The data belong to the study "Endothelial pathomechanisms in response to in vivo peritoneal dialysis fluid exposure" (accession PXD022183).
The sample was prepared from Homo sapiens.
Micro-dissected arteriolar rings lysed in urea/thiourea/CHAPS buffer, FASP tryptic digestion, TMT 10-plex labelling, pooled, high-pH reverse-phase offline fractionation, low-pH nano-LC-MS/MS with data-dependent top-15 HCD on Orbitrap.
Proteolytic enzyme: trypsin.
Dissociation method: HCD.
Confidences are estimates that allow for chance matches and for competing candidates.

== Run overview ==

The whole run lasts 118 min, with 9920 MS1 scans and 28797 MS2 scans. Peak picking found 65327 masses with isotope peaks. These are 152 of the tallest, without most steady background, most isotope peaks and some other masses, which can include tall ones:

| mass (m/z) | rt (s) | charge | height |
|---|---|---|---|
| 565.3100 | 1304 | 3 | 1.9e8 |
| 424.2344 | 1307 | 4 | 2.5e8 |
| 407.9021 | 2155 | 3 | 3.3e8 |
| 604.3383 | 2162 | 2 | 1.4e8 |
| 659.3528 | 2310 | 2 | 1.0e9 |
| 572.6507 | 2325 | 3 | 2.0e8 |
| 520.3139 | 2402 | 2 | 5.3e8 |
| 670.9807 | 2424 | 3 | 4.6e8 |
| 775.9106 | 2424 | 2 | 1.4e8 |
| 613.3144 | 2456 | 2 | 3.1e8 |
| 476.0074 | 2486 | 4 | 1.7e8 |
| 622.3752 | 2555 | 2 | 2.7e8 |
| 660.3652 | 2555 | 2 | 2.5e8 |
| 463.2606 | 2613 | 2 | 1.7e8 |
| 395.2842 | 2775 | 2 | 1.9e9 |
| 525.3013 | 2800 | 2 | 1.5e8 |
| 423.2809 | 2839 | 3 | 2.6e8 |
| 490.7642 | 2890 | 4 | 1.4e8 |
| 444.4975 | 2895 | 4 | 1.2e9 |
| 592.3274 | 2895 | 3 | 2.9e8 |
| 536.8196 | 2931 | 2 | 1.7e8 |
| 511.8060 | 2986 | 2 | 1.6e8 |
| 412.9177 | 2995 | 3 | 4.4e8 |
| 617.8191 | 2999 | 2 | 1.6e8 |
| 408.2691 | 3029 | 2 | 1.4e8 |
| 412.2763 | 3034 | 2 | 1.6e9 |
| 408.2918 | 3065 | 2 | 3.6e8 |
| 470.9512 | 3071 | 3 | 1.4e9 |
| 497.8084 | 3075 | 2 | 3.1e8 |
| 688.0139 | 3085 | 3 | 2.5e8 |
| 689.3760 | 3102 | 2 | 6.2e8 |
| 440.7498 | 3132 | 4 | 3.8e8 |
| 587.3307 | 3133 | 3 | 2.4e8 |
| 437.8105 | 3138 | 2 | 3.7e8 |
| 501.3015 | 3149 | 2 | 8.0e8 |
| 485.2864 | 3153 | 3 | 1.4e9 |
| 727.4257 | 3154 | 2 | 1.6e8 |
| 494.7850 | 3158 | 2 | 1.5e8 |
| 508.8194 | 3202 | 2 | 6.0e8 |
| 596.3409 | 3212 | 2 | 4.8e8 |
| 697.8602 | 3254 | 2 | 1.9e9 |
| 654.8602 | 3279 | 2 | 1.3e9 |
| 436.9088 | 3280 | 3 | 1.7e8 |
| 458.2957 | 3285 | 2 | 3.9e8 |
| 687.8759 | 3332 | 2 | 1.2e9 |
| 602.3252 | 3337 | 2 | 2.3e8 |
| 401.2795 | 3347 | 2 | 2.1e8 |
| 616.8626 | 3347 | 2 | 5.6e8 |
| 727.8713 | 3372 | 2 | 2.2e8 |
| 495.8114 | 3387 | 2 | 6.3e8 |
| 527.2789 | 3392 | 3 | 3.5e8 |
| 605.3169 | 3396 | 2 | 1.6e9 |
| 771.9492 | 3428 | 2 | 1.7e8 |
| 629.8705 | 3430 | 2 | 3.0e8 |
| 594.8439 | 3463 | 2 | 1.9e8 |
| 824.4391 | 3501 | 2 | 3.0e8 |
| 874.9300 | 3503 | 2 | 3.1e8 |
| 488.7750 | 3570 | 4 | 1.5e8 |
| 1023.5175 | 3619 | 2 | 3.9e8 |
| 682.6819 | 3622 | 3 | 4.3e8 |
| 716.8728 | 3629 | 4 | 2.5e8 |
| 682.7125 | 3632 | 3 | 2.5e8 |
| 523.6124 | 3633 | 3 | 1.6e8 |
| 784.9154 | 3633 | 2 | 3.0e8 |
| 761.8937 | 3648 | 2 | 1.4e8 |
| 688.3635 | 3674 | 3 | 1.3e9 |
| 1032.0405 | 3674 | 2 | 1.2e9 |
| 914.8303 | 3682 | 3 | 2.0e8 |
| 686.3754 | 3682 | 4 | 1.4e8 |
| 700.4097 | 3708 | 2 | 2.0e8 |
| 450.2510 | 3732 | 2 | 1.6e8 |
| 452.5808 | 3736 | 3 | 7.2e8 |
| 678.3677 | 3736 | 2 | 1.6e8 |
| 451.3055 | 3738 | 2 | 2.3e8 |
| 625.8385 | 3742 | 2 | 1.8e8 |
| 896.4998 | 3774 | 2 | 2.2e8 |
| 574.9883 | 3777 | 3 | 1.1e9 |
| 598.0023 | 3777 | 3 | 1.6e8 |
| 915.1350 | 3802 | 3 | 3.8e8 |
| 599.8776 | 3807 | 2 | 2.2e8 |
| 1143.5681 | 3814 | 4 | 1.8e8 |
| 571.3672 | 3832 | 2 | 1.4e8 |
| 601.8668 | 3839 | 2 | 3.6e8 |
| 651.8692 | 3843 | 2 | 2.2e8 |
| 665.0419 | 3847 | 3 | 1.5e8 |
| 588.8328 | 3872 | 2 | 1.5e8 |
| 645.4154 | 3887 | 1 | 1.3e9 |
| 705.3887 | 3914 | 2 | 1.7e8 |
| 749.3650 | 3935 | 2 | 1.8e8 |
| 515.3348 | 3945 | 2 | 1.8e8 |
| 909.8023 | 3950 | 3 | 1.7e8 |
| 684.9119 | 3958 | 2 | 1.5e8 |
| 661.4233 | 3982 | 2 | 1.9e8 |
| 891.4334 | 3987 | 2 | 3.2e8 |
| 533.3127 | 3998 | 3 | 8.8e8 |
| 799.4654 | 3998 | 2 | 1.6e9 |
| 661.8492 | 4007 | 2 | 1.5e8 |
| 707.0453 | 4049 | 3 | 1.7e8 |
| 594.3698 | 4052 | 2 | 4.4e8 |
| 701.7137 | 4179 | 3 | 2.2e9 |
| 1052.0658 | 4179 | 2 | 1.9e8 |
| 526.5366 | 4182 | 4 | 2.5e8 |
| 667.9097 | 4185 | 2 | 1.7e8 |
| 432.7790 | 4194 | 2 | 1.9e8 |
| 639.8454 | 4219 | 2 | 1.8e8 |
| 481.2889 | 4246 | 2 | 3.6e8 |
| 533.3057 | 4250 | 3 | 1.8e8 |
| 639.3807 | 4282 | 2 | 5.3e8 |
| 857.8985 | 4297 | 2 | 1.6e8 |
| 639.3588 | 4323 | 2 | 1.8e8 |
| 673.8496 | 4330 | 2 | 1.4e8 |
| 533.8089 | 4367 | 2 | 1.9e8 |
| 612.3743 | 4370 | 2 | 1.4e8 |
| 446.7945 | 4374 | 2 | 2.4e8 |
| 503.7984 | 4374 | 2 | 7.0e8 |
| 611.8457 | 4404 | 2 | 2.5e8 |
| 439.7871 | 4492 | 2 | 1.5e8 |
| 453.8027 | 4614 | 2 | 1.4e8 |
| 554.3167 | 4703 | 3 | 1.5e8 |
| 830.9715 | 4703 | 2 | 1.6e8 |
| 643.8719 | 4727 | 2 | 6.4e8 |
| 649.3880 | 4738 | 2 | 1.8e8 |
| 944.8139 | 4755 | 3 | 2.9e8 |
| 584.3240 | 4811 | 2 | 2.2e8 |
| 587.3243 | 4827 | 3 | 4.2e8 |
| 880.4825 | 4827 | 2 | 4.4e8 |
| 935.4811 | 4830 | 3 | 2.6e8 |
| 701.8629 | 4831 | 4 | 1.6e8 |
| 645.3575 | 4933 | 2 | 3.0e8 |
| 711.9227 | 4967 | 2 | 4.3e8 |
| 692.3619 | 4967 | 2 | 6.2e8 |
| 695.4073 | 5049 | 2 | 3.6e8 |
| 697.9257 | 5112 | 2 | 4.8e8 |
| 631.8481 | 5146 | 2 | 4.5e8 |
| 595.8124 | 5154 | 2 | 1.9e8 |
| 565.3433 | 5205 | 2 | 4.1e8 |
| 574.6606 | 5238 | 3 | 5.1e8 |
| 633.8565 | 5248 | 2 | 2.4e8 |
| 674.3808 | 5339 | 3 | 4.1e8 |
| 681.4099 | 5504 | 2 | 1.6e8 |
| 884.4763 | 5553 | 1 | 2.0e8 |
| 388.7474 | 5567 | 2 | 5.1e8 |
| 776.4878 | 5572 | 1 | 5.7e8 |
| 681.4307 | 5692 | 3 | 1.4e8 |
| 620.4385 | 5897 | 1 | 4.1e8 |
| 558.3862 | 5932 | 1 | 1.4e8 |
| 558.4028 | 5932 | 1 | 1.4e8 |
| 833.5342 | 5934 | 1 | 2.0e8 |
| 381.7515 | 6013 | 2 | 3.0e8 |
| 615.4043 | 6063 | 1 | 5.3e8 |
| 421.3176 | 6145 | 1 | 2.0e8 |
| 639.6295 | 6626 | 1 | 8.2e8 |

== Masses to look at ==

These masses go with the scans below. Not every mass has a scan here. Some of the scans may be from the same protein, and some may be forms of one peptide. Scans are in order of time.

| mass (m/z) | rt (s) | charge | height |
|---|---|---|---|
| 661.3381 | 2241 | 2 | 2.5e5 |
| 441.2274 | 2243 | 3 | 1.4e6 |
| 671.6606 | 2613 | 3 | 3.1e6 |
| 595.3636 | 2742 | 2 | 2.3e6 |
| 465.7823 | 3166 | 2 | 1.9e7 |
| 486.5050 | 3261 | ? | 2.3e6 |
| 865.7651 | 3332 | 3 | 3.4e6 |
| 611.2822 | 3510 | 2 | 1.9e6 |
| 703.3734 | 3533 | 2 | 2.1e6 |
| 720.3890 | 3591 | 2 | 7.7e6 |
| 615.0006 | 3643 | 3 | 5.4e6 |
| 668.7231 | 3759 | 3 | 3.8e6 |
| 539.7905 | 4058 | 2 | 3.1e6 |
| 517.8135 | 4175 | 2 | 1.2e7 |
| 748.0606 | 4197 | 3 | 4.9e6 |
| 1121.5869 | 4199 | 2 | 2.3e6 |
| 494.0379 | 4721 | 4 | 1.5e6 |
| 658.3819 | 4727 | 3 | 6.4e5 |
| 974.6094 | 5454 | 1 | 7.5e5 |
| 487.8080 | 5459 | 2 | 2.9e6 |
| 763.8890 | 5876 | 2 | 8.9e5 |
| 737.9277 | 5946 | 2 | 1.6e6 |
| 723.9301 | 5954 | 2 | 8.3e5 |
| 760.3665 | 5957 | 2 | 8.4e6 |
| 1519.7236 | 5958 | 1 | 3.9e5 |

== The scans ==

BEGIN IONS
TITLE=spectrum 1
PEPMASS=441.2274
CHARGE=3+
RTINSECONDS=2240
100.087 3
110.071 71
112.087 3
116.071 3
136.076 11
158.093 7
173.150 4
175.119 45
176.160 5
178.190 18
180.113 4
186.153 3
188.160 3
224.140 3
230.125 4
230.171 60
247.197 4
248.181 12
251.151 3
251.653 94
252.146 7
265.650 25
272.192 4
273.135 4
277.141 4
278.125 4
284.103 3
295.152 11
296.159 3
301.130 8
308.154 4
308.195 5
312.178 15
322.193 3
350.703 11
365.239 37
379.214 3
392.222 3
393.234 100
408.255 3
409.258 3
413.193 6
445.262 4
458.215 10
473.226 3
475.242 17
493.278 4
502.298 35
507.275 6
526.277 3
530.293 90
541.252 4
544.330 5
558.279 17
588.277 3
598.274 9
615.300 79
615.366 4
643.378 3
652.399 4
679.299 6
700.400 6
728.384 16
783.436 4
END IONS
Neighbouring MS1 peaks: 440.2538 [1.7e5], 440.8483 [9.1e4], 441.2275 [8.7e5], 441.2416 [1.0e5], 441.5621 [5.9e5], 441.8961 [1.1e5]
Leading candidate: (tmt)-YHLGM(ox)YHR
Assignment confidence: very high
Fragment assignments: 175.12 is y1 | 312.18 is y2 | 475.24 is y3 | 679.30 is y5 | 393.23 is b1 | 530.29 is b2 | 265.65 is b2^2+ | 643.38 is b3 | 322.19 is b3^2+ | 700.40 is b4 | 350.70 is b4^2+ | 158.09 is y1-NH3 | 295.15 is y2-NH3 | 458.22 is y3-NH3 | 558.28 is y4-CH4SO | 615.30 is y5-CH4SO | 728.38 is y6-CH4SO | 783.44 is b5-CH4SO | 365.24 is a1 | 502.30 is a2 | 251.15 is int(HL) | 273.14 is int(YH-CO) | 301.13 is int(YH) | 110.07 is Imm-H | 112.09 is Imm-R-NH3 | 136.08 is Imm-Y | 230.17 is tag ion

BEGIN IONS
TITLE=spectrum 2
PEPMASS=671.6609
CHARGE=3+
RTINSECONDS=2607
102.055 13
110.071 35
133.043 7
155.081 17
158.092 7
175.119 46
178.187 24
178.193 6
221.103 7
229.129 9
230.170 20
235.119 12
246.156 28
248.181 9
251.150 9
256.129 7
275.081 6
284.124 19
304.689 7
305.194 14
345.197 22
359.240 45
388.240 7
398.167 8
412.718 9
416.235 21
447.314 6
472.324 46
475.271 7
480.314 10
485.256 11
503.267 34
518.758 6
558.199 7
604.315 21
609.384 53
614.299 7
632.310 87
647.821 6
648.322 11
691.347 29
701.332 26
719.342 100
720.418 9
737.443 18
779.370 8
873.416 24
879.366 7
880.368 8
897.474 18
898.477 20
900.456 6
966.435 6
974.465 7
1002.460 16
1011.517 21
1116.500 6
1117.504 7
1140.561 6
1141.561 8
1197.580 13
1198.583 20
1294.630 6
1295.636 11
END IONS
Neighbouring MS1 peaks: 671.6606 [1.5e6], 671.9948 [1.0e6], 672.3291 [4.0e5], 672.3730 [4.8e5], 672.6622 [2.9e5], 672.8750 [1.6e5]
Leading candidate: (tmt)-DASESPGENC(cam)QHLLAR
Assignment confidence: very high
Fragment assignments: 175.12 is y1 | 246.16 is y2 | 359.24 is y3 | 472.32 is y4 | 609.38 is y5 | 305.19 is y5^2+ | 737.44 is y6 | 897.47 is y7 | 1011.52 is y8 | 1140.56 is y9 | 1197.58 is y10 | 1294.63 is y11 | 647.82 is y11^2+ | 345.20 is b1 | 416.24 is b2 | 503.27 is b3 | 632.31 is b4 | 719.34 is b5 | 873.42 is b7 | 1002.46 is b8 | 1116.50 is b9 | 158.09 is y1-NH3 | 229.13 is y2-NH3 | 720.42 is y6-NH3 | 485.26 is b3-H2O | 614.30 is b4-H2O | 701.33 is b5-H2O | 388.24 is a2 | 475.27 is a3 | 604.32 is a4 | 691.35 is a5 | 974.47 is a8 | 155.08 is int(PG) | 251.15 is int(HL) | 275.08 is int(NC(cam)) | 284.12 is int(PGE) | 398.17 is int(PGEN) | 558.20 is int(PGENC(cam)) | 102.06 is Imm-E | 110.07 is Imm-H | 133.04 is Imm-C(cam) | 230.17 is tag ion | 898.48 is y7 isotope | 1117.50 is b9 isotope | 1141.56 is y9 isotope

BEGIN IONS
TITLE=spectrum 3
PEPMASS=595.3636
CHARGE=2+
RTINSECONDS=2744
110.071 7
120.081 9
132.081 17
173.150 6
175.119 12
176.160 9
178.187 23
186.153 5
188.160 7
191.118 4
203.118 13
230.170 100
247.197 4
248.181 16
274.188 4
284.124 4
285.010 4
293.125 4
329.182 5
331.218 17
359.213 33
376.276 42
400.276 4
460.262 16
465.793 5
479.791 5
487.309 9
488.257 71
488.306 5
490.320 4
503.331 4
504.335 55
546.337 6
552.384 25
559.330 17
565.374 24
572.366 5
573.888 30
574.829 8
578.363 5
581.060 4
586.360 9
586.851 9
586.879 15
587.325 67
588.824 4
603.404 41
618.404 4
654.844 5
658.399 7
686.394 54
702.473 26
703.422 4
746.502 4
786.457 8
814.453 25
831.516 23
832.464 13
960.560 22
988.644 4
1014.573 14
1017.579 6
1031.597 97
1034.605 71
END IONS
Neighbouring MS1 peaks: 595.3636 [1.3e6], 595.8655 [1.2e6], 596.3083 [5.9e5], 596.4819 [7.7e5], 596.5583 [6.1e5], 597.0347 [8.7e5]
Leading candidate: (tmt)-EEVLGGK(tmt)
Assignment confidence: low
Lower-ranked matches: (tmt)-EELVGGK(tmt) - very low
Two adjacent residues could be the other way round.
Fragment assignments for the leading candidate: 376.28 is y1 | 490.32 is y3 | 603.40 is y4 | 702.47 is y5 | 831.52 is y6 | 359.21 is b1 | 488.26 is b2 | 587.33 is b3 | 814.45 is b6 | 331.22 is a1 | 460.26 is a2 | 559.33 is a3 | 786.46 is a6 | 586.36 is p-H2O^2+ | 586.85 is p-NH3^2+ | 230.17 is tag ion

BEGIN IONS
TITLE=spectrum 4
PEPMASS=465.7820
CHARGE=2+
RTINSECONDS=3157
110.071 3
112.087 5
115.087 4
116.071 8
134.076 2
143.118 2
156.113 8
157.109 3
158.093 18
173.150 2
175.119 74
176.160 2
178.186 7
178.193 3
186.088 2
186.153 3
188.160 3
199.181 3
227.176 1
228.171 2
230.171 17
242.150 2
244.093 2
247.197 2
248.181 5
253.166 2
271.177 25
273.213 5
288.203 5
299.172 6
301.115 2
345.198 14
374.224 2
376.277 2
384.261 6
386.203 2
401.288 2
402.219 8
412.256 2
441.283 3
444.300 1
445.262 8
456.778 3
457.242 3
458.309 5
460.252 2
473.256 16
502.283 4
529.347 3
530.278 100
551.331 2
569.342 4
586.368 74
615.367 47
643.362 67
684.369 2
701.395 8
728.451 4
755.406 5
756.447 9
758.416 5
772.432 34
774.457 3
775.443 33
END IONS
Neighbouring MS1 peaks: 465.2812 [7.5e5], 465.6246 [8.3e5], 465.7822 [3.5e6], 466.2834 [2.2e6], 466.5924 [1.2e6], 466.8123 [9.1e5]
Leading candidate: (tmt)-DGAGLLR
Assignment confidence: very high
Fragment assignments: 175.12 is y1 | 288.20 is y2 | 401.29 is y3 | 458.31 is y4 | 529.35 is y5 | 586.37 is y6 | 345.20 is b1 | 402.22 is b2 | 473.26 is b3 | 530.28 is b4 | 643.36 is b5 | 756.45 is b6 | 157.11 is y1-H2O | 158.09 is y1-NH3 | 271.18 is y2-NH3 | 384.26 is y3-NH3 | 441.28 is y4-NH3 | 569.34 is y6-NH3 | 374.22 is a2 | 445.26 is a3 | 502.28 is a4 | 615.37 is a5 | 728.45 is a6 | 456.78 is p-H2O^2+ | 186.09 is int(GAG) | 199.18 is int(LL-CO) | 227.18 is int(LL) | 242.15 is int(AGL) | 299.17 is int(GAGL) | 112.09 is Imm-R-NH3 | 230.17 is tag ion

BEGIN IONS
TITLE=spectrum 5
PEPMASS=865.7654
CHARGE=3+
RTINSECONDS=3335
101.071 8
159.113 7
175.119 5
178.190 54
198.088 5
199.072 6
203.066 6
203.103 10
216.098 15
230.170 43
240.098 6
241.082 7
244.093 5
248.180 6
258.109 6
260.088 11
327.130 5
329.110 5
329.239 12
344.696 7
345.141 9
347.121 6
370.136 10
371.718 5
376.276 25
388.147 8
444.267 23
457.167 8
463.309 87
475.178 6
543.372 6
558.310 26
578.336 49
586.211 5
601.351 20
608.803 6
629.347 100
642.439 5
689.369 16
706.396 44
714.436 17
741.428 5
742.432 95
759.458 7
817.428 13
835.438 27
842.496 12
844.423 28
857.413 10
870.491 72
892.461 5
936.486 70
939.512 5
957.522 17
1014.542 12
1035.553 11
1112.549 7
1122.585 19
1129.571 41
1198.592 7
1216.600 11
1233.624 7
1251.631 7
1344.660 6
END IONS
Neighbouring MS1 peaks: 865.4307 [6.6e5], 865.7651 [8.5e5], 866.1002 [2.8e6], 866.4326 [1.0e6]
Leading candidate: unassigned

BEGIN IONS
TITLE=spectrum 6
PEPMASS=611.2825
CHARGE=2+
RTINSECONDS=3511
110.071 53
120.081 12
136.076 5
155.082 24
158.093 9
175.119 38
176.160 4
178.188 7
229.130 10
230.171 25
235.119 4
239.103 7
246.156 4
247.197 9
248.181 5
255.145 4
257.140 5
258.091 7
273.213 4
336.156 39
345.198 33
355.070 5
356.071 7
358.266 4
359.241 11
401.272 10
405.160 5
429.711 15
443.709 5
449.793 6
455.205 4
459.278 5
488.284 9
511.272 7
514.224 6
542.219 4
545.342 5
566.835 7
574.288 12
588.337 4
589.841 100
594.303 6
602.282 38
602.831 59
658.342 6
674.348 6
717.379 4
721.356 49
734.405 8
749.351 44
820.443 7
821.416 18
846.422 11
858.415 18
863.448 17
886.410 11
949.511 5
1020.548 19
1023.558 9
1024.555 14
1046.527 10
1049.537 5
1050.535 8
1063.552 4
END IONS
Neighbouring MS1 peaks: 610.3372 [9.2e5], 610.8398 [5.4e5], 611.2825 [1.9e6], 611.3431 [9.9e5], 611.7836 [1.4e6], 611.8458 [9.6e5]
Leading candidate: (tmt)-DPC(cam)FHPGY
Assignment confidence: high
Fragment assignments: 239.10 is y2 | 336.16 is y3 | 345.20 is b1 | 602.28 is b3 | 749.35 is b4 | 886.41 is b5 | 443.71 is b5^2+ | 455.21 is y4-H2O | 574.29 is a3 | 721.36 is a4 | 858.42 is a5 | 405.16 is int(PC(cam)F) | 542.22 is int(PC(cam)FH) | 110.07 is Imm-H | 120.08 is Imm-F | 136.08 is Imm-Y | 230.17 is tag ion

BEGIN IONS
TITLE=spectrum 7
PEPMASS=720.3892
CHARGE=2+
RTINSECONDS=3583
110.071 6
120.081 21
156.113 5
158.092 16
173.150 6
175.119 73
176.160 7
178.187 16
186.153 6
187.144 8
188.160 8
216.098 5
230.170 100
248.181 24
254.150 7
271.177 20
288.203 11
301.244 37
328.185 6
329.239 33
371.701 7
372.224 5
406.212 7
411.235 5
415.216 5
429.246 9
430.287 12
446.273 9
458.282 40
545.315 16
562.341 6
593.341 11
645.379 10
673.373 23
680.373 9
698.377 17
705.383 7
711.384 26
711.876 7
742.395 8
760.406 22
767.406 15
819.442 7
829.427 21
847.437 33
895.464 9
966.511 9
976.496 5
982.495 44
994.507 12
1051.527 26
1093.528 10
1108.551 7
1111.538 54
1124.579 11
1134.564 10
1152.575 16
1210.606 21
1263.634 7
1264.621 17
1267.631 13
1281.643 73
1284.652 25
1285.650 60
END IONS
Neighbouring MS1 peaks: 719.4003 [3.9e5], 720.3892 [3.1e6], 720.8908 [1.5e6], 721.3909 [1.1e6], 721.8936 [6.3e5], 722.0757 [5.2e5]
Leading candidate: (tmt)-VESQSSFGTLR
Assignment confidence: very high
Fragment assignments: 175.12 is y1 | 288.20 is y2 | 446.27 is y4 | 593.34 is y5 | 680.37 is y6 | 767.41 is y7 | 895.46 is y8 | 982.50 is y9 | 1111.54 is y10 | 329.24 is b1 | 458.28 is b2 | 545.32 is b3 | 673.37 is b4 | 760.41 is b5 | 847.44 is b6 | 994.51 is b7 | 1051.53 is b8 | 1152.58 is b9 | 158.09 is y1-NH3 | 271.18 is y2-NH3 | 372.22 is y3-NH3 | 429.25 is y4-NH3 | 1093.53 is y10-H2O | 742.40 is b5-H2O | 829.43 is b6-H2O | 976.50 is b7-H2O | 1134.56 is b9-H2O | 301.24 is a1 | 430.29 is a2 | 645.38 is a4 | 819.44 is a6 | 966.51 is a7 | 1124.58 is a9 | 711.38 is p-H2O^2+ | 711.88 is p-NH3^2+ | 216.10 is int(SQ) | 120.08 is Imm-F | 230.17 is tag ion

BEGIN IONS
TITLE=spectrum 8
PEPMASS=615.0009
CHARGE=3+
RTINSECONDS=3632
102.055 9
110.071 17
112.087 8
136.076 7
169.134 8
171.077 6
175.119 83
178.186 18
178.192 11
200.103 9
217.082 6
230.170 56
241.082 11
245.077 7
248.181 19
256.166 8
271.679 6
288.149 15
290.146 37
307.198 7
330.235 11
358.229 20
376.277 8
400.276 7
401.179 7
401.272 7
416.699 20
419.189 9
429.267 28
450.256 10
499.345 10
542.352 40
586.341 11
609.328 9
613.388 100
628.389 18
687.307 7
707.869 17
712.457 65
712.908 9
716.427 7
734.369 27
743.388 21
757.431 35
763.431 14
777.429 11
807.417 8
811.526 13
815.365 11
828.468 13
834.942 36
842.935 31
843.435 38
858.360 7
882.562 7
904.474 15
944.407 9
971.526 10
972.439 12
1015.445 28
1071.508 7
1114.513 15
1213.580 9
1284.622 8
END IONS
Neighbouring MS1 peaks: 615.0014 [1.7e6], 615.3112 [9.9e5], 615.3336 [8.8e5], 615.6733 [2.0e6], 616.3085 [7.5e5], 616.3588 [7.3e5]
Leading candidate: (tmt)-QALAVVAEQEREDR
Assignment confidence: very high
Fragment assignments: 175.12 is y1 | 290.15 is y2 | 419.19 is y3 | 288.15 is y4^2+ | 416.70 is y6^2+ | 707.87 is y12^2+ | 743.39 is y13^2+ | 358.23 is b1 | 429.27 is b2 | 542.35 is b3 | 613.39 is b4 | 712.46 is b5 | 811.53 is b6 | 882.56 is b7 | 712.91 is b11^2+ | 777.43 is b12^2+ | 834.94 is b13^2+ | 401.18 is y3-H2O | 687.31 is y5-NH3 | 815.37 is y6-NH3 | 944.41 is y7-NH3 | 1015.45 is y8-NH3 | 1114.51 is y9-NH3 | 1213.58 is y10-NH3 | 1284.62 is y11-NH3 | 330.24 is a1 | 401.27 is a2 | 609.33 is p-NH3^3+ | 217.08 is int(ED-CO) | 245.08 is int(ED) | 256.17 is int(ALA) | 102.06 is Imm-E | 112.09 is Imm-R-NH3 | 230.17 is tag ion

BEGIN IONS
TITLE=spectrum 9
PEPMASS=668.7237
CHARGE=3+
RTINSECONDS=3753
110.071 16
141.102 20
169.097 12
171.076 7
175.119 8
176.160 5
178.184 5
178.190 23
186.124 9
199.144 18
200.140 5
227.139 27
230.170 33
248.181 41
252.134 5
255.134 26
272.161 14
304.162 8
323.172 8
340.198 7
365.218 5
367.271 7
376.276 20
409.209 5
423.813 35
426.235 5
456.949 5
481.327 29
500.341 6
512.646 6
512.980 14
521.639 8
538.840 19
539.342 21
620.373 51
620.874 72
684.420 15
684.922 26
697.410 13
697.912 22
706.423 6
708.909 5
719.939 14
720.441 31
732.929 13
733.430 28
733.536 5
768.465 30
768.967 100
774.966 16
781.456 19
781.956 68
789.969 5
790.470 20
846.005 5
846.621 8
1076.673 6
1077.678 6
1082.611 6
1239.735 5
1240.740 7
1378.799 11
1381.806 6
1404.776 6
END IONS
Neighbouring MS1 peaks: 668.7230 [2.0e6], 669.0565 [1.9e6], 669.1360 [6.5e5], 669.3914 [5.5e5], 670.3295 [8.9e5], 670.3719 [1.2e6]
Leading candidate: not identified

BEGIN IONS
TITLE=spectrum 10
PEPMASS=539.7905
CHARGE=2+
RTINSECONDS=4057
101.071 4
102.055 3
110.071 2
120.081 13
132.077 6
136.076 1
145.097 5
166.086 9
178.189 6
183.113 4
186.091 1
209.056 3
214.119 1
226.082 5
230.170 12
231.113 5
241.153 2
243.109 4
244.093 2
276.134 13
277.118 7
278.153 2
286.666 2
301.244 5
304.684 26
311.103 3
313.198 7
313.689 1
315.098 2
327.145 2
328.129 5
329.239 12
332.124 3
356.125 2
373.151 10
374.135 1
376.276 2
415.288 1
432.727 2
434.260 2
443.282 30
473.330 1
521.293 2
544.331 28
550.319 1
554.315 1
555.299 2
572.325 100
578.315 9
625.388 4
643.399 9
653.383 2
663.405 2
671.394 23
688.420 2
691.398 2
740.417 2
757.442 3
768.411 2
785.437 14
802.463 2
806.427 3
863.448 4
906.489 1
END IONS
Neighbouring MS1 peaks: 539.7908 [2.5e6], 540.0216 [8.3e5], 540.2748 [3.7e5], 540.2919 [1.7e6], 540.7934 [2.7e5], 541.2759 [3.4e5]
Leading candidate: (tmt)-VNEVNQF
Assignment confidence: very high
Fragment assignments: 166.09 is y1 | 329.24 is b1 | 443.28 is b2 | 572.33 is b3 | 671.39 is b4 | 785.44 is b5 | 276.13 is y2-H2O | 277.12 is y2-NH3 | 554.32 is b3-H2O | 555.30 is b3-NH3 | 653.38 is b4-H2O | 768.41 is b5-NH3 | 301.24 is a1 | 415.29 is a2 | 544.33 is a3 | 643.40 is a4 | 757.44 is a5 | 214.12 is int(VN) | 226.08 is int(NE-H2O) | 243.11 is int(NQ) | 244.09 is int(NE) | 101.07 is Imm-Q | 102.06 is Imm-E | 120.08 is Imm-F | 230.17 is tag ion

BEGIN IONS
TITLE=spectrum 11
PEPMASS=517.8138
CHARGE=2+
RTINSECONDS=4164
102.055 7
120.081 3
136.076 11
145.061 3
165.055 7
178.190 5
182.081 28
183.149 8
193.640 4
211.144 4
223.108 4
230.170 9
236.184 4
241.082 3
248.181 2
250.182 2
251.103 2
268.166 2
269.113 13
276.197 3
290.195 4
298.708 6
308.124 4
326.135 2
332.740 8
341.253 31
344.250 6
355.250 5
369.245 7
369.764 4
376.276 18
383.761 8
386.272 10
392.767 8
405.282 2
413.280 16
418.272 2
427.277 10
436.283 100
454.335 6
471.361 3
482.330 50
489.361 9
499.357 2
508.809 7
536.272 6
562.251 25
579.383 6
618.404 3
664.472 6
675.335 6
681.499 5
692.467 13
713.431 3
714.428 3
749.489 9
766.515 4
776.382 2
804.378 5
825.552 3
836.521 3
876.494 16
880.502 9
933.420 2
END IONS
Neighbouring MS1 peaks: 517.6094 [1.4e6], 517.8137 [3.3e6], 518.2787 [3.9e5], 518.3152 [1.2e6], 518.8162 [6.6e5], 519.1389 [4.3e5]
Leading candidate: (tmt)-RLPIGSY
Assignment confidence: very high
Fragment assignments: 182.08 is y1 | 269.11 is y2 | 326.14 is y3 | 536.27 is y5 | 386.27 is b1 | 499.36 is b2 | 355.25 is b4^2+ | 766.52 is b5 | 383.76 is b5^2+ | 427.28 is b6^2+ | 251.10 is y2-H2O | 308.12 is y3-H2O | 482.33 is b2-NH3 | 579.38 is b3-NH3 | 692.47 is b4-NH3 | 749.49 is b5-NH3 | 836.52 is b6-NH3 | 418.27 is b6-H2O^2+ | 471.36 is a2 | 508.81 is p-H2O^2+ | 268.17 is int(PIG) | 136.08 is Imm-Y | 230.17 is tag ion

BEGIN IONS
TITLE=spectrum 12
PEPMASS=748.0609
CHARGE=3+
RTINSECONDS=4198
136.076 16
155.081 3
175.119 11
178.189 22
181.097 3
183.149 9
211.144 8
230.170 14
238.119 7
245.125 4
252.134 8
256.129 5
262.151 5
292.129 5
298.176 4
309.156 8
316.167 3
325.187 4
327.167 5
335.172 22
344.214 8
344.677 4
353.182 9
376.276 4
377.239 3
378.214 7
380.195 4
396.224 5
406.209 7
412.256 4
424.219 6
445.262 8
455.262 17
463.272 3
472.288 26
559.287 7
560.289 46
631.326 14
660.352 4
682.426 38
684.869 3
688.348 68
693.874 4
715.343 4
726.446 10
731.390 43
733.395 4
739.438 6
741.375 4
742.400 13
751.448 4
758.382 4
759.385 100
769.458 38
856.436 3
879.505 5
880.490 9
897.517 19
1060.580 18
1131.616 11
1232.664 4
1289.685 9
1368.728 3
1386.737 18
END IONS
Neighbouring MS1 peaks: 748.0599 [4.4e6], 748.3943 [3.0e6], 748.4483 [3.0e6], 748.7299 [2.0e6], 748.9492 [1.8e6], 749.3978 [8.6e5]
Leading candidate: (tmt)-NTN(deam)AGAPPGTAYQSPLPLSR
Assignment confidence: very high
Fragment assignments: 175.12 is y1 | 262.15 is y2 | 472.29 is y4 | 682.43 is y6 | 769.46 is y7 | 897.52 is y8 | 1060.58 is y9 | 1131.62 is y10 | 1232.66 is y11 | 1289.69 is y12 | 1386.74 is y13 | 693.87 is y13^2+ | 742.40 is y14^2+ | 344.21 is b1 | 445.26 is b2 | 560.29 is b3 | 631.33 is b4 | 688.35 is b5 | 759.39 is b6 | 856.44 is b7 | 245.13 is y2-NH3 | 455.26 is y4-NH3 | 751.45 is y7-H2O | 879.51 is y8-H2O | 880.49 is y8-NH3 | 1368.73 is y13-H2O | 684.87 is y13-H2O^2+ | 733.40 is y14-H2O^2+ | 741.38 is b6-H2O | 660.35 is a5 | 731.39 is a6 | 155.08 is int(PG) | 183.15 is int(PL-CO) | 211.14 is int(PL) | 238.12 is int(PGT-H2O) | 252.13 is int(PPG) | 256.13 is int(PGT) | 292.13 is int(YQ) | 298.18 is int(SPL) | 327.17 is int(PGTA) | 353.18 is int(PPGT) | 424.22 is int(PPGTA) | 136.08 is Imm-Y | 230.17 is tag ion

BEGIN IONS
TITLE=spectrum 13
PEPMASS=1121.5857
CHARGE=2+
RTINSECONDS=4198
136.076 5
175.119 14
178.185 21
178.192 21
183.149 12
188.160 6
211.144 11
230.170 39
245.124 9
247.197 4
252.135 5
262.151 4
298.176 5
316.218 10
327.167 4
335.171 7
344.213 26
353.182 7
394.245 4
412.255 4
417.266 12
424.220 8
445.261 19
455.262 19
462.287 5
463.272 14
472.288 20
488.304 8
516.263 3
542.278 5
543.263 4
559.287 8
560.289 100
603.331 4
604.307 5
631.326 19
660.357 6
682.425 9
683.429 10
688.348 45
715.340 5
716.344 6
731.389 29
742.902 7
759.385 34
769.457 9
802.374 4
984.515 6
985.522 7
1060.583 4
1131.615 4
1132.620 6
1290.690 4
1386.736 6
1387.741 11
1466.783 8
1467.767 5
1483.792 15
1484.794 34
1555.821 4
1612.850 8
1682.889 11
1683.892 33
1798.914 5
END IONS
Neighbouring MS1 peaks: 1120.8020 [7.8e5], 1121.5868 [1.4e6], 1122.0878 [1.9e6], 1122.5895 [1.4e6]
The same neutral mass as scan 12, in a different charge state and at about the same time. The peaks in common include scan 12's y1, y2, y4, y6, y7, y9, y10 and y13.
Leading candidate: (tmt)-NTN(deam)AGAPPGTAYQSPLPLSR
Assignment confidence: very high
Fragment assignments: 175.12 is y1 | 262.15 is y2 | 472.29 is y4 | 682.43 is y6 | 769.46 is y7 | 1060.58 is y9 | 1131.62 is y10 | 1386.74 is y13 | 1483.79 is y14 | 1682.89 is y17 | 344.21 is b1 | 445.26 is b2 | 560.29 is b3 | 631.33 is b4 | 688.35 is b5 | 759.39 is b6 | 245.12 is y2-NH3 | 455.26 is y4-NH3 | 542.28 is b3-H2O | 543.26 is b3-NH3 | 316.22 is a1 | 417.27 is a2 | 603.33 is a4 | 731.39 is a6 | 183.15 is int(PL-CO) | 211.14 is int(PL) | 252.14 is int(PPG) | 298.18 is int(SPL) | 327.17 is int(PGTA) | 353.18 is int(PPGT) | 424.22 is int(PPGTA) | 136.08 is Imm-Y | 230.17 is tag ion | 1132.62 is y10 isotope

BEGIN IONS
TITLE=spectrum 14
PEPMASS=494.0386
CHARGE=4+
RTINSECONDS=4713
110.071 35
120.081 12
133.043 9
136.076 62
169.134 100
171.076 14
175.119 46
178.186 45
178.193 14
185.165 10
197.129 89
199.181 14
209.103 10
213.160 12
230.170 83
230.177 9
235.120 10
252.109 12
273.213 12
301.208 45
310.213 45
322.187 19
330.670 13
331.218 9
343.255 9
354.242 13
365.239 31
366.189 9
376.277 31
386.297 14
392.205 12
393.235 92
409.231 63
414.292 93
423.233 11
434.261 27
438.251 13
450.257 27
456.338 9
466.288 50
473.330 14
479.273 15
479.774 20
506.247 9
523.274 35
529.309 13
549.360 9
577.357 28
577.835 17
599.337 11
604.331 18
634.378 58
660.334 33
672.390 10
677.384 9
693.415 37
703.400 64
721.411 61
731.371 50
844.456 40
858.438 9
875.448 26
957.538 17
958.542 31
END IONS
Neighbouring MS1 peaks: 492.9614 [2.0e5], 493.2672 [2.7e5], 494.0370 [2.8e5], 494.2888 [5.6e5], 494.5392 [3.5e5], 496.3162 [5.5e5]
Leading candidate: (tmt)-ALYGSVPVLLAHNPHR
Assignment confidence: very high
Fragment assignments: 175.12 is y1 | 409.23 is y3 | 523.27 is y4 | 660.33 is y5 | 330.67 is y5^2+ | 731.37 is y6 | 366.19 is y6^2+ | 844.46 is y7 | 957.54 is y8 | 479.27 is y8^2+ | 301.21 is b1 | 414.29 is b2 | 577.36 is b3 | 634.38 is b4 | 721.41 is b5 | 392.21 is y3-NH3 | 506.25 is y4-NH3 | 703.40 is b5-H2O | 273.21 is a1 | 386.30 is a2 | 549.36 is a3 | 693.42 is a5 | 169.13 is int(VP-CO) | 185.17 is int(VL-CO) | 197.13 is int(VP) | 209.10 is int(AH) | 213.16 is int(VL) | 235.12 is int(PH) | 252.11 is int(HN) | 310.21 is int(PVL) | 322.19 is int(LAH) | 110.07 is Imm-H | 136.08 is Imm-Y | 230.17 is tag ion

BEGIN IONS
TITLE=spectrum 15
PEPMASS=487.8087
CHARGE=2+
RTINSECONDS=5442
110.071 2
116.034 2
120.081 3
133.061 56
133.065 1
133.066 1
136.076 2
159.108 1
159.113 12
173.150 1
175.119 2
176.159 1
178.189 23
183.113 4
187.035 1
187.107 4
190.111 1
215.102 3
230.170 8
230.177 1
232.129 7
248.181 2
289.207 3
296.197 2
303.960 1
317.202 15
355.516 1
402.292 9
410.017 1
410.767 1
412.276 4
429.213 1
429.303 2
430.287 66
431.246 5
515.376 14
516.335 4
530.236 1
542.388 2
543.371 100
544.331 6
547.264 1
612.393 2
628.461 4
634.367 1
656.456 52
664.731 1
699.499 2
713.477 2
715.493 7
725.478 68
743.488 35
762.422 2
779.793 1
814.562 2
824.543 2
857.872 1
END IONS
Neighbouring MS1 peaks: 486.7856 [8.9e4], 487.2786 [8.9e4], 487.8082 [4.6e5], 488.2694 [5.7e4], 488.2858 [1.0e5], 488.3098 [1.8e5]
Leading candidate: (tmt)-SLLLSVN
Assignment confidence: very high
Fragment assignments: 133.06 is y1 | 232.13 is y2 | 317.20 is b1 | 430.29 is b2 | 543.37 is b3 | 656.46 is b4 | 743.49 is b5 | 116.03 is y1-NH3 | 215.10 is y2-NH3 | 412.28 is b2-H2O | 725.48 is b5-H2O | 824.54 is b6-H2O | 289.21 is a1 | 402.29 is a2 | 515.38 is a3 | 628.46 is a4 | 715.49 is a5 | 159.11 is int(SV-CO) | 187.11 is int(SV) | 230.17 is tag ion

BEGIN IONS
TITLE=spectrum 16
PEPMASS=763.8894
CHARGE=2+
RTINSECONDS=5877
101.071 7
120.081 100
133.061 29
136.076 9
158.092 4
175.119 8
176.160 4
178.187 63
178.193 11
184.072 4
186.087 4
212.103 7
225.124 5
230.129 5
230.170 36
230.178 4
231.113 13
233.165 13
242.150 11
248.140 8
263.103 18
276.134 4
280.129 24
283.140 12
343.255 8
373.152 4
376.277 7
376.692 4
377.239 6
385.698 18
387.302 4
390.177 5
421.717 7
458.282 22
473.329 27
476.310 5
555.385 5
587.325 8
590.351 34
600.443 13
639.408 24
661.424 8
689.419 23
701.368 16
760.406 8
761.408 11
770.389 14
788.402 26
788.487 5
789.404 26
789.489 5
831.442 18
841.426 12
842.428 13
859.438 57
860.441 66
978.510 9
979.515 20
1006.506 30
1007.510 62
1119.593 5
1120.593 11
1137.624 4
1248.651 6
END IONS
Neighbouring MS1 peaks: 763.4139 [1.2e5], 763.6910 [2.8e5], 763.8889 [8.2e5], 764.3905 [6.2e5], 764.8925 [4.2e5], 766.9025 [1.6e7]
Leading candidate: (tmt)-LDENSAFLQFN
Assignment confidence: very high
Fragment assignments: 133.06 is y1 | 280.13 is y2 | 343.26 is b1 | 458.28 is b2 | 587.33 is b3 | 701.37 is b4 | 788.40 is b5 | 859.44 is b6 | 1006.51 is b7 | 1119.59 is b8 | 263.10 is y2-NH3 | 390.18 is y3-H2O | 770.39 is b5-H2O | 841.43 is b6-H2O | 760.41 is a5 | 831.44 is a6 | 978.51 is a7 | 101.07 is Imm-Q | 120.08 is Imm-F | 230.17 is tag ion | 789.40 is b5 isotope | 842.43 is b6-H2O isotope

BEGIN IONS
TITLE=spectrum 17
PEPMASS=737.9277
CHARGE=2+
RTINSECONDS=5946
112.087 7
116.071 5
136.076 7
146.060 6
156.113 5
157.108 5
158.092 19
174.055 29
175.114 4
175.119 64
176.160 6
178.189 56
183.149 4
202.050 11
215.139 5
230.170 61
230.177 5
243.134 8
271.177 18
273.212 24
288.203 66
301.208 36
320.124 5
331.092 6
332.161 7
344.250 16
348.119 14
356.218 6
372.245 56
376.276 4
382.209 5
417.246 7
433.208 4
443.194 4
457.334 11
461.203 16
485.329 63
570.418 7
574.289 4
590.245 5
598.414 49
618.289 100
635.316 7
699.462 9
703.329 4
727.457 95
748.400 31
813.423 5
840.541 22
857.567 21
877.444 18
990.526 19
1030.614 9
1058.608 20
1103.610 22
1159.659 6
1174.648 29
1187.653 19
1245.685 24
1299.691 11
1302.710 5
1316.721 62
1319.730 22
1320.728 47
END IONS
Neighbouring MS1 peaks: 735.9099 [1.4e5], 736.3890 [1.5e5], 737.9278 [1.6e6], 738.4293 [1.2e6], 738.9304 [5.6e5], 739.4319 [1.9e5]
Leading candidate: (tmt)-AALLELW(diox)ELR
Assignment confidence: high
Fragment assignments: 175.12 is y1 | 288.20 is y2 | 417.25 is y3 | 635.32 is y4 | 748.40 is y5 | 877.44 is y6 | 990.53 is y7 | 1103.61 is y8 | 1174.65 is y9 | 301.21 is b1 | 372.25 is b2 | 485.33 is b3 | 598.41 is b4 | 727.46 is b5 | 840.54 is b6 | 1058.61 is b7 | 1187.65 is b8 | 157.11 is y1-H2O | 158.09 is y1-NH3 | 271.18 is y2-NH3 | 618.29 is y4-NH3 | 273.21 is a1 | 344.25 is a2 | 457.33 is a3 | 570.42 is a4 | 699.46 is a5 | 1030.61 is a7 | 1159.66 is a8 | 215.14 is int(LE-CO) | 243.13 is int(LE) | 320.12 is int(W(diox)E-CO) | 332.16 is int(LW(diox)) | 348.12 is int(W(diox)E) | 356.22 is int(LLE) | 443.19 is int(ELW(diox)-H2O) | 461.20 is int(ELW(diox)) | 574.29 is int(LELW(diox)) | 590.25 is int(ELW(diox)E) | 112.09 is Imm-R-NH3 | 230.17 is tag ion

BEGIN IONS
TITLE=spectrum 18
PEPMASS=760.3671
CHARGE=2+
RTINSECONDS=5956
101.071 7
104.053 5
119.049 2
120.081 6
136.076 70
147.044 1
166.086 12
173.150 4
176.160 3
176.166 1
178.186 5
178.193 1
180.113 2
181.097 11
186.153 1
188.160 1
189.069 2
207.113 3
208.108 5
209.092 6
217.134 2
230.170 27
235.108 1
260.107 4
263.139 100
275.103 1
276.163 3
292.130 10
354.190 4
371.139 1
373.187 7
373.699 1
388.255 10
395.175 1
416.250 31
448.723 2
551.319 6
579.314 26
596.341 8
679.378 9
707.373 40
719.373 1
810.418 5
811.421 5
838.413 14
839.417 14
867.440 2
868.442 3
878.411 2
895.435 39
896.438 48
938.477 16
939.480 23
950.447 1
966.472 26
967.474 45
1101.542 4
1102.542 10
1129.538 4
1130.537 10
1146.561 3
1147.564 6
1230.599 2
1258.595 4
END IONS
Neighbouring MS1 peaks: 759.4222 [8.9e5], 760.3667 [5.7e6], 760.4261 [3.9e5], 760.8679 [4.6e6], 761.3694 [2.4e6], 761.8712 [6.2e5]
Leading candidate: (tmt)-WYQMGAYQPF
Assignment confidence: very high
Fragment assignments: 166.09 is y1 | 263.14 is y2 | 416.25 is b1 | 579.31 is b2 | 707.37 is b3 | 838.41 is b4 | 895.44 is b5 | 966.47 is b6 | 1129.54 is b7 | 373.19 is y3-H2O | 878.41 is b5-NH3 | 388.26 is a1 | 551.32 is a2 | 679.38 is a3 | 810.42 is a4 | 867.44 is a5 | 938.48 is a6 | 1101.54 is a7 | 189.07 is int(MG) | 207.11 is int(AY-CO) | 235.11 is int(AY) | 260.11 is int(QM) | 292.13 is int(YQ) | 101.07 is Imm-Q | 104.05 is Imm-M | 120.08 is Imm-F | 136.08 is Imm-Y | 230.17 is tag ion | 811.42 is a4 isotope | 839.42 is b4 isotope

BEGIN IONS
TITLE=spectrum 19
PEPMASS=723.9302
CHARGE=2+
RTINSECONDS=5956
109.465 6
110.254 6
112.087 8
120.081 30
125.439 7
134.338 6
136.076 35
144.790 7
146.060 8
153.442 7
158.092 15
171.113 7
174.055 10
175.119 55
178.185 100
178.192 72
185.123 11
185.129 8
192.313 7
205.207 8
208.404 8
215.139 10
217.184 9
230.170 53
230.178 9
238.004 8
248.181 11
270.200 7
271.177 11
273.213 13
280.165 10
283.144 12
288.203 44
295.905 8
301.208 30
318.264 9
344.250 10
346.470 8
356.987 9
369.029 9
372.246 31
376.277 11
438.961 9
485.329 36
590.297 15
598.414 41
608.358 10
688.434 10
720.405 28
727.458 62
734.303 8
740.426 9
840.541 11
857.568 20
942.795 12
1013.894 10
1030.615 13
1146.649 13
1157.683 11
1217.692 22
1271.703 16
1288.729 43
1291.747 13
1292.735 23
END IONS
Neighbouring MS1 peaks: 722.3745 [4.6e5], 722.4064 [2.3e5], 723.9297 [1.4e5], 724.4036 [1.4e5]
Against scan 17, the neutral mass is about 27.99 Da lighter. The peaks in common include scan 17's b1, b2, b3, b4, b5, b6, y1 and y2. Shifted by that mass: that scan's b7 to 1030.62, y5 to 720.41, y9 to 1146.65.
Leading candidate: (tmt)-AALLELW(kyn)ELR
Assignment confidence: high
Fragment assignments: 175.12 is y1 | 288.20 is y2 | 720.41 is y5 | 1146.65 is y9 | 301.21 is b1 | 372.25 is b2 | 485.33 is b3 | 598.41 is b4 | 727.46 is b5 | 840.54 is b6 | 1030.62 is b7 | 158.09 is y1-NH3 | 271.18 is y2-NH3 | 590.30 is y4-NH3 | 273.21 is a1 | 344.25 is a2 | 112.09 is Imm-R-NH3 | 230.17 is tag ion

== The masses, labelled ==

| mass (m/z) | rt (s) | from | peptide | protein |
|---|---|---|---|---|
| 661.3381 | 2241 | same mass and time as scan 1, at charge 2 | (tmt)-YHLGM(ox)YHR | OGDH |
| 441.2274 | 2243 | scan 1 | (tmt)-YHLGM(ox)YHR | OGDH |
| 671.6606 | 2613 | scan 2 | (tmt)-DASESPGENC(cam)QHLLAR | TTC38 |
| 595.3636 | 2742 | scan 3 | (tmt)-EEVLGGK(tmt) (uncertain) | - |
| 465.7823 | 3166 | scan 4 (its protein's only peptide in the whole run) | (tmt)-DGAGLLR | CLYBL (rests on one peptide) |
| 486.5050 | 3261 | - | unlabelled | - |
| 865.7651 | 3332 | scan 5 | unlabelled | - |
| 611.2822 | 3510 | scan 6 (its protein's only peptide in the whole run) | (tmt)-DPC(cam)FHPGY | ENTPD1 (rests on one peptide) |
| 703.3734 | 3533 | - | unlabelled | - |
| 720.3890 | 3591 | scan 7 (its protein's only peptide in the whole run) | (tmt)-VESQSSFGTLR | GSDME (rests on one peptide) |
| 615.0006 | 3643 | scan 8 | (tmt)-QALAVVAEQEREDR | TNFAIP2 |
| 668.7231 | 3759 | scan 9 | unlabelled | - |
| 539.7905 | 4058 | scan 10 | (tmt)-VNEVNQF | SPTAN1 |
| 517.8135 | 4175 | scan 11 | (tmt)-RLPIGSY | OGN |
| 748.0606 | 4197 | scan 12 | (tmt)-NTN(deam)AGAPPGTAYQSPLPLSR | OGDH |
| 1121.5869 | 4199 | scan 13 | (tmt)-NTN(deam)AGAPPGTAYQSPLPLSR | OGDH |
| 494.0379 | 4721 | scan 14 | (tmt)-ALYGSVPVLLAHNPHR | GANAB |
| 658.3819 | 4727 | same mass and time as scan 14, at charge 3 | (tmt)-ALYGSVPVLLAHNPHR | GANAB |
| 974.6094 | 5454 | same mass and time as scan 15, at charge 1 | (tmt)-SLLLSVN | GANAB |
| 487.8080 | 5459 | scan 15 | (tmt)-SLLLSVN | GANAB |
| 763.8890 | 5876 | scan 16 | (tmt)-LDENSAFLQFN | SPTAN1 |
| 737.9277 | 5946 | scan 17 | (tmt)-AALLELW(diox)ELR | SPTAN1 |
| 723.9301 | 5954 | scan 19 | (tmt)-AALLELW(kyn)ELR | SPTAN1 |
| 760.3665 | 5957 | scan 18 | (tmt)-WYQMGAYQPF | GANAB |
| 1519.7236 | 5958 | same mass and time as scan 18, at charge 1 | (tmt)-WYQMGAYQPF | GANAB |

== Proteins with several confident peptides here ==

- Scans 1, 12 and 13: 2 peptides of 2-oxoglutarate dehydrogenase complex component E1 (OGDH, Q02218). These scans cover residues 82-101 and 349-356 of its 1023 residues.
- Scans 10, 16, 17 and 19: 3 peptides of Spectrin alpha chain, non-erythrocytic 1 (SPTAN1, Q13813). These scans cover residues 205-211, 450-459 and 1972-1982 of its 2472 residues.
- Scans 14, 15 and 18: 3 peptides of Neutral alpha-glucosidase AB (GANAB, Q14697). These scans cover residues 165-171, 294-309 and 663-672 of its 944 residues.